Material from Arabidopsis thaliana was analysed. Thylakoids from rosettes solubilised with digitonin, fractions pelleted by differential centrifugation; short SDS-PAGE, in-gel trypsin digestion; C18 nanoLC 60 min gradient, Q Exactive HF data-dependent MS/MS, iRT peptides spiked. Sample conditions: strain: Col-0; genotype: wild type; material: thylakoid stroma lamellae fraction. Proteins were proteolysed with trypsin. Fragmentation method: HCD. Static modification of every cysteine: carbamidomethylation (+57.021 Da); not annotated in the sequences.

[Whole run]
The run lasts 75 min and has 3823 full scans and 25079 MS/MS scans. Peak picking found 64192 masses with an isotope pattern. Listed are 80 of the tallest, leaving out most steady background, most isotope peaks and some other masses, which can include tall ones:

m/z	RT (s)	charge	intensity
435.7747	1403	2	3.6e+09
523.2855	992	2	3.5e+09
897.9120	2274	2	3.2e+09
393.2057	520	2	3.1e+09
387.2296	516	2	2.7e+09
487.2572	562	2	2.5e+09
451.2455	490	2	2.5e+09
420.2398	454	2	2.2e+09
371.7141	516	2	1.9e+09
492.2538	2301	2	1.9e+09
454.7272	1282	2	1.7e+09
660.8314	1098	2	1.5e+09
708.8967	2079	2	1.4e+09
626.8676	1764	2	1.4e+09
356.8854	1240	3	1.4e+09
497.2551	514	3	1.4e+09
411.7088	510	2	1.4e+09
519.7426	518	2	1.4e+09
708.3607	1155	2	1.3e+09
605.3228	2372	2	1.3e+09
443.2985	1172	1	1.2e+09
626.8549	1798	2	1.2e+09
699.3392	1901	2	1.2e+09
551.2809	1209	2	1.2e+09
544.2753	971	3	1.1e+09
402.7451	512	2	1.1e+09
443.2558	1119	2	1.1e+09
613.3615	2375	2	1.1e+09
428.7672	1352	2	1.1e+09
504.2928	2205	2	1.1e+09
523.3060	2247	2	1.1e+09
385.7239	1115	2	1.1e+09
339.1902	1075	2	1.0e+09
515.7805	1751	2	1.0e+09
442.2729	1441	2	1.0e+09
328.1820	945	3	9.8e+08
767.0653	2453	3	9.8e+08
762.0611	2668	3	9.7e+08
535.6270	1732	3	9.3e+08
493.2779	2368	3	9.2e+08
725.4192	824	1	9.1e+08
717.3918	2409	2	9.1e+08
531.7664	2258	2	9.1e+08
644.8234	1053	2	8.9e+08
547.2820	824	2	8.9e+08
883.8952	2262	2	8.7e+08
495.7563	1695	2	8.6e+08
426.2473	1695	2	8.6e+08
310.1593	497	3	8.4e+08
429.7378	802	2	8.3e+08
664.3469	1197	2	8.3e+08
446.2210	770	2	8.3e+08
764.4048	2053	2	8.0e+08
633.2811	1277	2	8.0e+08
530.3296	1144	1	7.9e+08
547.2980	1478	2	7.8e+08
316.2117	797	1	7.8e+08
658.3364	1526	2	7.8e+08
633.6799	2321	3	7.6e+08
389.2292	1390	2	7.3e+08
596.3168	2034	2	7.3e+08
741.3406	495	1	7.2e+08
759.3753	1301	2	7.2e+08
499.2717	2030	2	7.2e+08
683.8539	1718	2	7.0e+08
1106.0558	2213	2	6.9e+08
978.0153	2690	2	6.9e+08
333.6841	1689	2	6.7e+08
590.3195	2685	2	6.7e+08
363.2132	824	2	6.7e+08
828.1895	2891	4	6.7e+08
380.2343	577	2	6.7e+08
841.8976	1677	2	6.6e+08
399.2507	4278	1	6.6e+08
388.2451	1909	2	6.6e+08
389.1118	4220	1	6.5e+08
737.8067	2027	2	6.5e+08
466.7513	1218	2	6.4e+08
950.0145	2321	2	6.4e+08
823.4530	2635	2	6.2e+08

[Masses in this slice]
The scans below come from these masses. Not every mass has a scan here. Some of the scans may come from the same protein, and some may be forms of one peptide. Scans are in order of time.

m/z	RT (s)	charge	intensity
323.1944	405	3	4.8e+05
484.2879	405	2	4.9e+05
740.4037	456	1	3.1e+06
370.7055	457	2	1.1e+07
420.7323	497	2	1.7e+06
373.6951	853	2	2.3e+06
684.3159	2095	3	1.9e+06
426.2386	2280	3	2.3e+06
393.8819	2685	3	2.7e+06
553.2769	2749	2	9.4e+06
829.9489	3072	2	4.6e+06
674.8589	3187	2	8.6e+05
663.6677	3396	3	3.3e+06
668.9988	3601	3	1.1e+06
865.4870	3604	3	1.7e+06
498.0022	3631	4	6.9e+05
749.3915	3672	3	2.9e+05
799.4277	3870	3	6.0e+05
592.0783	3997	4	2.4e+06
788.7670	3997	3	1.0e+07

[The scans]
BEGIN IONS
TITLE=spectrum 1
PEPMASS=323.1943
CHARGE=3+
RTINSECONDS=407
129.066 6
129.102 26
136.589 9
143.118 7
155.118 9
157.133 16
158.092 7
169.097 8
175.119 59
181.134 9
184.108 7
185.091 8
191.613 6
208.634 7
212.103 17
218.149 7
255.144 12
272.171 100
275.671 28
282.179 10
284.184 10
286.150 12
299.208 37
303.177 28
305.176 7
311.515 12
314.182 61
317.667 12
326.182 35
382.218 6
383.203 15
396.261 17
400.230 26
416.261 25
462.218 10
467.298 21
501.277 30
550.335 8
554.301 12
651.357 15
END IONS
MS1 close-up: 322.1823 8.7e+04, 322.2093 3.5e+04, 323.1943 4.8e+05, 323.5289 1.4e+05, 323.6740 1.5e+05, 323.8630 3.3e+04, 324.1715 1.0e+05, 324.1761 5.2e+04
Assignment: KVAPATQPR
How sure: confident
Assignments: y2 at 272.171 | y1 at 175.119 | b3 at 299.208 | y6-H2O^2 at 326.182 | y4 at 501.277 | b6-H2O^2 at 275.671 | y3 at 400.230 | b5 at 467.298 | b4 at 396.261 | y3-NH3 at 383.203 | y6-H2O at 651.357 | y5-H2O at 554.301 | y2-NH3 at 255.144 | b3-NH3 at 282.179 | y2^2 at 136.589 | internal-AP at 169.097 | b6-H2O at 550.335 | y1-NH3 at 158.092 | y3-H2O at 382.218

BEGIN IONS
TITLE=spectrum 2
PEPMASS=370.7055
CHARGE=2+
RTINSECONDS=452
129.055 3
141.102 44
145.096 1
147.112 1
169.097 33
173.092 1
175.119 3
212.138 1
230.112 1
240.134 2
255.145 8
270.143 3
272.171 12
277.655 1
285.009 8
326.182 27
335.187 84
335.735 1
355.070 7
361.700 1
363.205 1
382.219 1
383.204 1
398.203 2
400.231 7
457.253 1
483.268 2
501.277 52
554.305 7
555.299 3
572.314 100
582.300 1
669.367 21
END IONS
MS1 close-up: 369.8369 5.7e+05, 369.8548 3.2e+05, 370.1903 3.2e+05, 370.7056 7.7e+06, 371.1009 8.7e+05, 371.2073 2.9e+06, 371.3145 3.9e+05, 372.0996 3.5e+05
Against scan 1, this peptide measures about 227.16 Da lighter. Recurring here: scan 1's y1, y2, y3 and y4. Shifted by that mass: that scan's b4 to 169.097 (b2 here), b5 to 240.134 (b3 here).
Assignment: APATQPR
How sure: confident
Assignments: y5 at 572.314 | y6^2 at 335.187 | y4 at 501.277 | a2 at 141.102 | b2 at 169.097 | y6-H2O^2 at 326.182 | y6 at 669.367 | y2 at 272.171 | y2-NH3 at 255.145 | y3 at 400.231 | y5-H2O at 554.305 | internal-PAT at 270.143 | y1 at 175.119 | b3 at 240.134 | internal-PATQ at 398.203 | y4-H2O at 483.268 | y5-H2O^2 at 277.655 | y3-NH3 at 383.204 | prec-H2O^2 at 361.700 | internal-AT-CO at 145.096 | y3-H2O at 382.219 | internal-AT at 173.092 | internal-TQ at 230.112 | a3 at 212.138

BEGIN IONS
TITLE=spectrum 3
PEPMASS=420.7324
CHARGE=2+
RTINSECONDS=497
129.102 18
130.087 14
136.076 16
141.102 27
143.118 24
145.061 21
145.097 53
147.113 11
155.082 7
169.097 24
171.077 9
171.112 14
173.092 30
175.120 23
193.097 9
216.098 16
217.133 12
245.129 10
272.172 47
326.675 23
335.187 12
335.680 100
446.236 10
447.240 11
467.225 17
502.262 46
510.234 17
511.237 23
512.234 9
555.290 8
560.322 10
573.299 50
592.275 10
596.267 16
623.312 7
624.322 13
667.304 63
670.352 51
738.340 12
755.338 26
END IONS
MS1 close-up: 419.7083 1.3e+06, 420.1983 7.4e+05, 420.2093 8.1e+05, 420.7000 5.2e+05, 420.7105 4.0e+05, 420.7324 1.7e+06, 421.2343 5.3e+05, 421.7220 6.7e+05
Assignment: VAPATQ[Deamidated]PR
How sure: confident
Assignments: y6^2 at 335.680 | internal-AT-CO at 145.097 | y6 at 670.352 | y5 at 573.299 | y2 at 272.172 | y4 at 502.262 | internal-AT at 173.092 | internal-AP-CO at 141.102 | internal-AP at 169.097 | a2 at 143.118 | y1 at 175.120 | y6-H2O^2 at 326.675 | b2 at 171.112 | y5-H2O at 555.290 | internal-AT-H2O at 155.082

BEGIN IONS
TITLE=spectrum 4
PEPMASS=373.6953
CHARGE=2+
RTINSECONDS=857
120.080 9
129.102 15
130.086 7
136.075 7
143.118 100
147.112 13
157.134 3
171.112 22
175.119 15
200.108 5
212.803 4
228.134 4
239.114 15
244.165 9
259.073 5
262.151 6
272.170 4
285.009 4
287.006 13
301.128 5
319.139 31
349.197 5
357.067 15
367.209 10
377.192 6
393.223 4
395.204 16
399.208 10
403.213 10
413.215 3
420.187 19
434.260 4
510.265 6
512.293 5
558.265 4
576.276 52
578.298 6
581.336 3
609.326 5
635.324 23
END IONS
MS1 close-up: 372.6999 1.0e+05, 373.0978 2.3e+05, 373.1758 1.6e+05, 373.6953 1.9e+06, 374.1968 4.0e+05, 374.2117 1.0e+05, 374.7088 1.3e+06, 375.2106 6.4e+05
Assignment: AVGVTHY
How sure: probable
Assignments: a2 at 143.118 | y5 at 576.276 | y2 at 319.139 | b2 at 171.112 | y3 at 420.187 | internal-GVTH at 395.204 | internal-TH at 239.114 | imm. Y at 136.075 | y2-H2O at 301.128 | y5-H2O at 558.265 | b3 at 228.134

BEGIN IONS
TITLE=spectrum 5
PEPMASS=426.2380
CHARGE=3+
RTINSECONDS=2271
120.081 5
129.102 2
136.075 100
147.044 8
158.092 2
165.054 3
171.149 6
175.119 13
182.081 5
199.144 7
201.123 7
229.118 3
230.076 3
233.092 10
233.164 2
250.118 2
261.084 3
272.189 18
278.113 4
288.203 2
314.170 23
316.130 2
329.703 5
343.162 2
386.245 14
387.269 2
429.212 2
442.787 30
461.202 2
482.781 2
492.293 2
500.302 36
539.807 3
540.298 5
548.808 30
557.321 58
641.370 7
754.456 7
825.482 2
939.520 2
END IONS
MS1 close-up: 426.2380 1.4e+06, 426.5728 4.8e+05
Assignment: YNDLLDRVLR
How sure: confident
Assignments: imm. Y at 136.075 | y9^2 at 557.321 | y8^2 at 500.302 | y9-NH3^2 at 548.808 | y7^2 at 442.787 | y4^2 at 272.189 | y6^2 at 386.245 | y1 at 175.119 | y5-NH3 at 641.370 | y6-NH3 at 754.456 | internal-DL-CO at 201.123 | y5^2 at 329.703 | b2 at 278.113 | b2-NH3 at 261.084 | internal-ND at 230.076 | internal-DL at 229.118 | internal-NDL at 343.162 | y3 at 387.269 | y2 at 288.203 | a2 at 250.118 | y1-NH3 at 158.092

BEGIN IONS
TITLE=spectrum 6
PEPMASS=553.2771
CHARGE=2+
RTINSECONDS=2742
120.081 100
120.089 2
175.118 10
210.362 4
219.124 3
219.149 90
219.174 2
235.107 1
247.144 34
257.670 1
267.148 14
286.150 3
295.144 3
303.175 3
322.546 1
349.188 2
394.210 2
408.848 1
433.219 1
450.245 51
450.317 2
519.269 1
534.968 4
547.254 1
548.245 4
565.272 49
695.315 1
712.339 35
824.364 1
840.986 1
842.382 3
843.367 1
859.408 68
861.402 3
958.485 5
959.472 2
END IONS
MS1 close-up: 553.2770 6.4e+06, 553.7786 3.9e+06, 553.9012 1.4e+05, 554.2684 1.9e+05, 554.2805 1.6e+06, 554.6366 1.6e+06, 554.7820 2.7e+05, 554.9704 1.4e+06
Assignment: VFFFFDQR
How sure: likely
Alternative assignments: VFFFDFQR - unlikely
These differ by one swap of neighbours.
Assignments (top candidate): imm. F at 120.081 | a2 at 219.149 | y6 at 859.408 | y4 at 565.272 | y5 at 712.339 | b2 at 247.144 | internal-FF-CO at 267.148 | y1 at 175.118 | y4-NH3 at 548.245 | y2 at 303.175 | y2-NH3 at 286.150 | internal-FF at 295.144 | y6-NH3 at 842.382 | b3 at 394.210 | y5-NH3 at 695.315

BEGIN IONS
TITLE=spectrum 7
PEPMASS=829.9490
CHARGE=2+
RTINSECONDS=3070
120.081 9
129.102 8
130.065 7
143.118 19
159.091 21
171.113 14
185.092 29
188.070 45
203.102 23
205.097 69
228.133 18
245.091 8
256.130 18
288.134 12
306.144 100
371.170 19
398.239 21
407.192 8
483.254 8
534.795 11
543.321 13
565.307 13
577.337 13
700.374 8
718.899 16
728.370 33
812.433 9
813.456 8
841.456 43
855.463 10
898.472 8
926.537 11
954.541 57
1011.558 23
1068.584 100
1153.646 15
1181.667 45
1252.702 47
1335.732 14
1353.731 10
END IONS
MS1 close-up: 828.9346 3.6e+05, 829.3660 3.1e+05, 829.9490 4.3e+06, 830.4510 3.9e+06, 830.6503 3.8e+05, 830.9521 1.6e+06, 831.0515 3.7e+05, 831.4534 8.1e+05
Assignment: AVGVTHYLLGGIATTW
How sure: confident
Assignments: y2 at 306.144 | b11 at 1068.584 | y1 at 205.097 | b9 at 954.541 | b13 at 1252.702 | b12 at 1181.667 | b8 at 841.456 | b7 at 728.370 | internal-TT-H2O at 185.092 | b10 at 1011.558 | internal-TT at 203.102 | imm. W at 159.091 | a2 at 143.118 | b3 at 228.133 | b15-H2O^2 at 718.899 | b14-H2O at 1335.732 | b2 at 171.113 | b6 at 565.307 | y2-H2O at 288.134 | b11^2 at 534.795 | a8 at 813.456 | a7 at 700.374 | y3 at 407.192

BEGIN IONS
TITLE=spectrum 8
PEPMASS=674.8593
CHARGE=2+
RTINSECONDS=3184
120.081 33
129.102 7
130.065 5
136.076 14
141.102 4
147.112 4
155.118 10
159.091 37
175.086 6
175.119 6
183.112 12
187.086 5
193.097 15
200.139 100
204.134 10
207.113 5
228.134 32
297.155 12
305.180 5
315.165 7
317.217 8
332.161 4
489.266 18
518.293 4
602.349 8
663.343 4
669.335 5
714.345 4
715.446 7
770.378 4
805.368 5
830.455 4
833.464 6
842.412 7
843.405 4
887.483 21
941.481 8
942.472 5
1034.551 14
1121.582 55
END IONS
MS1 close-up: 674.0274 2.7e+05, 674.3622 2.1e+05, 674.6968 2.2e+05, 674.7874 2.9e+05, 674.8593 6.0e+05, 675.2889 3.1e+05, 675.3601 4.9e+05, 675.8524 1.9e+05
Assignment: NISFGDLLGDLGK
How sure: confident
Assignments: a2 at 200.139 | y11 at 1121.582 | imm. F at 120.081 | b2 at 228.134 | y9 at 887.483 | y5 at 489.266 | y10 at 1034.551 | b3-H2O at 297.155 | y2 at 204.134 | y6 at 602.349 | y3 at 317.217 | y1-H2O at 129.102 | b3 at 315.165 | y8 at 830.455 | y1 at 147.112

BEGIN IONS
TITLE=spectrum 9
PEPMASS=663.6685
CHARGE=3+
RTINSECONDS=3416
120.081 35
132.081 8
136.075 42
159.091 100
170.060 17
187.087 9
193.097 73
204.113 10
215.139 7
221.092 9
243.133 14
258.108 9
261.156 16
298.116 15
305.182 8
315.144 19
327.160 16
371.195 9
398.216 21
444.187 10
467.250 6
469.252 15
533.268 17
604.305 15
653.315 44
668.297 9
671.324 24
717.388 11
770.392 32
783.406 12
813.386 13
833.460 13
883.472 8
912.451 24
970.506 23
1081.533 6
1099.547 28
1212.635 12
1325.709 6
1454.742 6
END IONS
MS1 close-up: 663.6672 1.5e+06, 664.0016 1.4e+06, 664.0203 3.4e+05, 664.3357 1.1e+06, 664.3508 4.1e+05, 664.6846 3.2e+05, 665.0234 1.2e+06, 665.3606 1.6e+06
Assignment: GYWQELIESIVW[Oxidation]AHNK
How sure: probable
Assignments: imm. W at 159.091 | a2 at 193.097 | imm. Y at 136.075 | y6 at 770.392 | y9 at 1099.547 | y5 at 671.324 | y8 at 970.506 | y3 at 398.216 | internal-WQ at 315.144 | y2 at 261.156 | y4 at 469.252 | internal-EL at 243.133 | y10 at 1212.635 | y13-NH3^2 at 783.406 | internal-WQE at 444.187 | b2 at 221.092 | internal-QE at 258.108 | y7 at 883.472 | internal-EL-CO at 215.139 | y11 at 1325.709 | y12 at 1454.742 | y9-H2O at 1081.533

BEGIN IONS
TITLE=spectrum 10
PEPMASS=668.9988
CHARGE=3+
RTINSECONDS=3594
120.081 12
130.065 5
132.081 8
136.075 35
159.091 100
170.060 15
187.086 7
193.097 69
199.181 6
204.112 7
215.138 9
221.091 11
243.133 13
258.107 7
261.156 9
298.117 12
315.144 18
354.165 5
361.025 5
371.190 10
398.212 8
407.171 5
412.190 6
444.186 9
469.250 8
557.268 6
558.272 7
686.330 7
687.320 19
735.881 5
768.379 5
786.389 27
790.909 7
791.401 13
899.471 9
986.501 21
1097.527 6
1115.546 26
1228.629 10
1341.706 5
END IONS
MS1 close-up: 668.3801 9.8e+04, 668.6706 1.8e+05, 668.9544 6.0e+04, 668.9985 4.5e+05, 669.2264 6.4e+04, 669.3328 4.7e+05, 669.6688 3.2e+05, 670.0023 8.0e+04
Against scan 9, this peptide measures about 15.99 Da heavier. The peaks in common include that scan's b2, y2, y3 and y4. Moved by the same mass: scan 9's y5 to 687.320, y6 to 786.389, y7 to 899.471, y8 to 986.501, y9 to 1115.546.
Assignment: GYWQELIESIVW[Dioxidation]AHNK
How sure: probable
Assignments: imm. W at 159.091 | a2 at 193.097 | imm. Y at 136.075 | y6 at 786.389 | y9 at 1115.546 | y8 at 986.501 | y5 at 687.320 | internal-WQ at 315.144 | internal-EL at 243.133 | y13-NH3^2 at 791.401 | b2 at 221.091 | internal-QEL at 371.190 | y10 at 1228.629 | internal-EL-CO at 215.138 | y7 at 899.471 | y2 at 261.156 | internal-WQE at 444.186 | y4 at 469.250 | y3 at 398.212 | internal-QE at 258.107 | y9^2 at 558.272 | y13-H2O^2 at 790.909 | y9-H2O at 1097.527 | internal-WQEL at 557.268 | y12^2 at 735.881 | y11 at 1341.706 | b3 at 407.171

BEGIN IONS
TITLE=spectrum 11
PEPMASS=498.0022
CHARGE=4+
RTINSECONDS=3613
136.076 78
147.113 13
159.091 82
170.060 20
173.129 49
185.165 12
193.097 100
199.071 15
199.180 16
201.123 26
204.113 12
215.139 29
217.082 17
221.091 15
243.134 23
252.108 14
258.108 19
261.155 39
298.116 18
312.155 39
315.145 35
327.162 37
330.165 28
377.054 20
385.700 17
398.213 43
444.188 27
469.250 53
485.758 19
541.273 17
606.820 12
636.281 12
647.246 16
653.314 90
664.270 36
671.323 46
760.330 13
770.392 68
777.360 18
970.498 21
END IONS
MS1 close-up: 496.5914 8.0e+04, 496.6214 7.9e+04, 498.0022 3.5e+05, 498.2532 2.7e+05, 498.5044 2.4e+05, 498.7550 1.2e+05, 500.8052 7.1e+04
The same neutral mass as scan 9, in a different charge state, but 3 min later. Shared peaks include scan 9's b2, y2, y3, y4, y5, y6 and y8.
Assignment: GYWQELIESIVW[Oxidation]AHNK
How sure: probable
Assignments: a2 at 193.097 | imm. W at 159.091 | imm. Y at 136.076 | y6 at 770.392 | y4 at 469.250 | internal-SI-CO at 173.129 | y5 at 671.323 | y3 at 398.213 | internal-IES-H2O at 312.155 | y2 at 261.155 | b5 at 664.270 | internal-WQ at 315.145 | internal-EL-CO at 215.139 | internal-IES at 330.165 | internal-WQE at 444.188 | internal-SI at 201.123 | internal-EL at 243.134 | y8 at 970.498 | y8^2 at 485.758 | internal-QE at 258.108 | b6 at 777.360 | y9-H2O^2 at 541.273 | internal-ES at 217.082 | y6^2 at 385.700 | b5-NH3 at 647.246 | b2 at 221.091 | internal-ES-H2O at 199.071 | internal-HN at 252.108 | b6-NH3 at 760.330 | y1 at 147.113 | y10^2 at 606.820

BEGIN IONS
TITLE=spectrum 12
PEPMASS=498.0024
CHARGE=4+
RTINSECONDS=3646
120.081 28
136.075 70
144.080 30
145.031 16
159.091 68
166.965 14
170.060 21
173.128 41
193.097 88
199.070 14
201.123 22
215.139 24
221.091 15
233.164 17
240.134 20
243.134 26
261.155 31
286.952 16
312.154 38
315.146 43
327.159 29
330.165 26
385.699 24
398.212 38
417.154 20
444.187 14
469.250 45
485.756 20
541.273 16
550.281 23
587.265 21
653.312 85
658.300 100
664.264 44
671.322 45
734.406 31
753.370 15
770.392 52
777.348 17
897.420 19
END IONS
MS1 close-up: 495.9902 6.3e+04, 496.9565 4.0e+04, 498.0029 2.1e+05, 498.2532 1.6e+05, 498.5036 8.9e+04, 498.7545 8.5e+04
Same precursor as scan 11. The peaks in common include scan 11's b6, y2, y3, y4, y5, y6, y6^2 and y8^2.
Assignment: GYWQELIESIVW[Oxidation]AHNK
How sure: probable
Assignments: a2 at 193.097 | imm. Y at 136.075 | imm. W at 159.091 | y6 at 770.392 | y5 at 671.322 | y4 at 469.250 | b5 at 664.264 | internal-WQ at 315.146 | internal-SI-CO at 173.128 | internal-IES-H2O at 312.154 | y3 at 398.212 | y2 at 261.155 | internal-IES at 330.165 | internal-EL at 243.134 | internal-EL-CO at 215.139 | y6^2 at 385.699 | y9^2 at 550.281 | internal-SI at 201.123 | y8^2 at 485.756 | b6 at 777.348 | y9-H2O^2 at 541.273 | y6-NH3 at 753.370 | b2 at 221.091 | internal-WQE at 444.187

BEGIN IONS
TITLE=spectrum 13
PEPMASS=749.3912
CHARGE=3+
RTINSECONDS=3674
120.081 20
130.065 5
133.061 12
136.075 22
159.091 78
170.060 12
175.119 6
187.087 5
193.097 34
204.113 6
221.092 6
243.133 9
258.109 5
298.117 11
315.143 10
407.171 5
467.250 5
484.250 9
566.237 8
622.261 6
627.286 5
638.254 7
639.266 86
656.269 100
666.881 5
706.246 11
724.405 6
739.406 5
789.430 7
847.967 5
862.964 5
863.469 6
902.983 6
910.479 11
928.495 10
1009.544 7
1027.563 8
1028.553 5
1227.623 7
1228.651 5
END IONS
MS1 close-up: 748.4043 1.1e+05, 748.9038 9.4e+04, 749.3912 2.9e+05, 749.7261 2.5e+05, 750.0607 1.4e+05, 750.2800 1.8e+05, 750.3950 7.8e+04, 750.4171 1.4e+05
Assignment: GYWQELIESIVW[Dioxidation]AHNKLK
How sure: unlikely
Assignments: imm. W at 159.091 | a2 at 193.097 | imm. Y at 136.075 | y7 at 928.495 | y8 at 1027.563 | b2 at 221.092 | y14-NH3^2 at 847.967 | b3 at 407.171

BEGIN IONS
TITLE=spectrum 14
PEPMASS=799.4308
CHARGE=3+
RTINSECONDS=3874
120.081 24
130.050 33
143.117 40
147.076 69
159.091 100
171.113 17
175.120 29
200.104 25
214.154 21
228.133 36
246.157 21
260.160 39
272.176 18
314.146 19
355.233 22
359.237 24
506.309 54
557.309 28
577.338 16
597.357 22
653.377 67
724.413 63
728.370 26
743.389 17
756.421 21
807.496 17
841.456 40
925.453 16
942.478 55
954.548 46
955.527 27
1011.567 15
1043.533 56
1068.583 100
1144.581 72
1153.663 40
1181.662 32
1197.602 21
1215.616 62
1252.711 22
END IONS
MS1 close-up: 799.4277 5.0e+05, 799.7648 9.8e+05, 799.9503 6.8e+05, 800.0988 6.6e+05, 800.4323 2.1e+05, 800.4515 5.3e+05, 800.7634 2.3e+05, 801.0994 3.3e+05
Relative to scan 7, this peptide measures about 737.39 Da heavier. Recurring here: scan 7's b3, b7, b8, b9, b10, b11, b12 and b13. Shifted by that mass: that scan's y1 to 942.478 (y7 here), y2 to 1043.533 (y8 here), y3 to 1144.581 (y9 here).
Assignment: AVGVTHYLLGGIATTW[Dioxidation]AFFLAR
How sure: probable
Assignments: imm. W at 159.091 | b11 at 1068.583 | y9 at 1144.581 | y5 at 653.377 | y6 at 724.413 | y10 at 1215.616 | y8 at 1043.533 | y7 at 942.478 | y4 at 506.309 | b9 at 954.548 | b8 at 841.456 | a2 at 143.117 | b3 at 228.133 | b12 at 1181.662 | y1 at 175.120 | b7 at 728.370 | y3 at 359.237 | imm. F at 120.081 | b13 at 1252.711 | y10-H2O at 1197.602 | y2 at 246.157 | b2 at 171.113 | y7-NH3 at 925.453 | b10 at 1011.567

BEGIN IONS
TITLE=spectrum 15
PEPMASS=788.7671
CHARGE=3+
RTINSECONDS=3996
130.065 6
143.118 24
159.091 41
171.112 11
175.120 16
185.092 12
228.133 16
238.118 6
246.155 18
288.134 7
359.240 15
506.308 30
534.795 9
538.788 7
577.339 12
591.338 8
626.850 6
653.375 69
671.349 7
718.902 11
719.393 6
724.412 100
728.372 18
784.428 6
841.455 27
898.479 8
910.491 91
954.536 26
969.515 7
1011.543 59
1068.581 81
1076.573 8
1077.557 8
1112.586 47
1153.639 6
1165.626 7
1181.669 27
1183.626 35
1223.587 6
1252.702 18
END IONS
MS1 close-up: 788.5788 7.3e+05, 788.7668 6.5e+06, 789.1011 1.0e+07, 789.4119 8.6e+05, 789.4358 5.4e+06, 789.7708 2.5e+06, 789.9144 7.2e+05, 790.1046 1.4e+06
Compared with scan 14, this peptide measures about 31.99 Da lighter. The peaks in common include scan 14's b12, b13, y1, y2, y3, y4, y5 and y6. Shifted by that mass: scan 14's y7 to 910.491, y9 to 1112.586, y10 to 1183.626.
Assignment: AVGVTHYLLGGIATTWAFFLAR
How sure: confident
Assignments: y6 at 724.412 | y7 at 910.491 | b11 at 1068.581 | y5 at 653.375 | y9 at 1112.586 | imm. W at 159.091 | y10 at 1183.626 | y4 at 506.308 | b12 at 1181.669 | b8 at 841.455 | b9 at 954.536 | a2 at 143.118 | b13 at 1252.702 | b7 at 728.372 | y2 at 246.155 | y1 at 175.120 | b3 at 228.133 | y3 at 359.240 | b15-H2O^2 at 718.902 | b2 at 171.112 | b11^2 at 534.795 | b12^2 at 591.338 | y10-H2O at 1165.626 | internal-TW at 288.134 | b13^2 at 626.850

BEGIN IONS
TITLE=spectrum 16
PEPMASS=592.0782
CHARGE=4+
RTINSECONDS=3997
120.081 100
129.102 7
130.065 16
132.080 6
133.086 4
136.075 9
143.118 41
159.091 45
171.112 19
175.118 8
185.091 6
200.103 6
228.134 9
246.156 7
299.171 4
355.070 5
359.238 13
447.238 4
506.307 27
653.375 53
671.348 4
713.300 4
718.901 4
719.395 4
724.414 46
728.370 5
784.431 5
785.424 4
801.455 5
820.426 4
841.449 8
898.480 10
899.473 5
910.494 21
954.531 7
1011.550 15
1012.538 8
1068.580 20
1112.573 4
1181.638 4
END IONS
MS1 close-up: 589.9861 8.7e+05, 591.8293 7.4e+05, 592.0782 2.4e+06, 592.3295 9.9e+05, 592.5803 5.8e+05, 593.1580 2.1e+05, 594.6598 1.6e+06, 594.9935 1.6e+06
Assignment: AVGVTHYLLGGIATTWAFFLAR isolated at M+1
How sure: confident
Assignments: imm. F at 120.081 | y5 at 653.375 | y6 at 724.414 | imm. W at 159.091 | a2 at 143.118 | y4 at 506.307 | y7 at 910.494 | b11 at 1068.580 | b2 at 171.112 | b10 at 1011.550 | y3 at 359.238 | b3 at 228.134 | imm. Y at 136.075 | y1 at 175.118 | b8 at 841.449 | y2 at 246.156 | b9 at 954.531 | b7 at 728.370 | y9 at 1112.573 | y7-NH3^2 at 447.238 | internal-GGIA at 299.171 | b15-H2O^2 at 718.901

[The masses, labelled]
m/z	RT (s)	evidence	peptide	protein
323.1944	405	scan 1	KVAPATQPR	psaA
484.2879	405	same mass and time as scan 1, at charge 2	KVAPATQPR	psaA
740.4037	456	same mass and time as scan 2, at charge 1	APATQPR	psaA
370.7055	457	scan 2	APATQPR	psaA
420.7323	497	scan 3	VAPATQ[Deamidated]PR	psaA
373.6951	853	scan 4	AVGVTHY	psaA
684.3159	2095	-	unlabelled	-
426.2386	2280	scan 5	YNDLLDRVLR	psaA
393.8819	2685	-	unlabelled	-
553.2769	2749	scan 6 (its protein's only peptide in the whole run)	VFFFFDQR (uncertain)	T4O12.19 (Q9LQS0), if the peptide is right (rests on one peptide)
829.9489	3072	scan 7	AVGVTHYLLGGIATTW	psaA
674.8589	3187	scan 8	NISFGDLLGDLGK	At1g71810
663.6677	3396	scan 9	GYWQELIESIVW[Oxidation]AHNK	psaA
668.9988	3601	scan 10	GYWQELIESIVW[Dioxidation]AHNK	psaA
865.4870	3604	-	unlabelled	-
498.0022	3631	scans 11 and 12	GYWQELIESIVW[Oxidation]AHNK	psaA
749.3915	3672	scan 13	GYWQELIESIVW[Dioxidation]AHNKLK (only a guess)	psaA, if the peptide is right
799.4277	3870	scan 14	AVGVTHYLLGGIATTW[Dioxidation]AFFLAR	psaA
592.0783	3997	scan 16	AVGVTHYLLGGIATTWAFFLAR isolated at M+1	psaA
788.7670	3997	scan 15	AVGVTHYLLGGIATTWAFFLAR	psaA

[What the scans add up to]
- Scans 1, 2, 3, 4, 5, 7, 9, 10, 11, 12, 14, 15 and 16: 8 peptides of Photosystem I P700 chlorophyll a apoprotein A1 (psaA, P56766). These scans cover residues 420-429, 690-705, 707-715 and 724-745 of its 750 residues. Scan 13 may belong here too.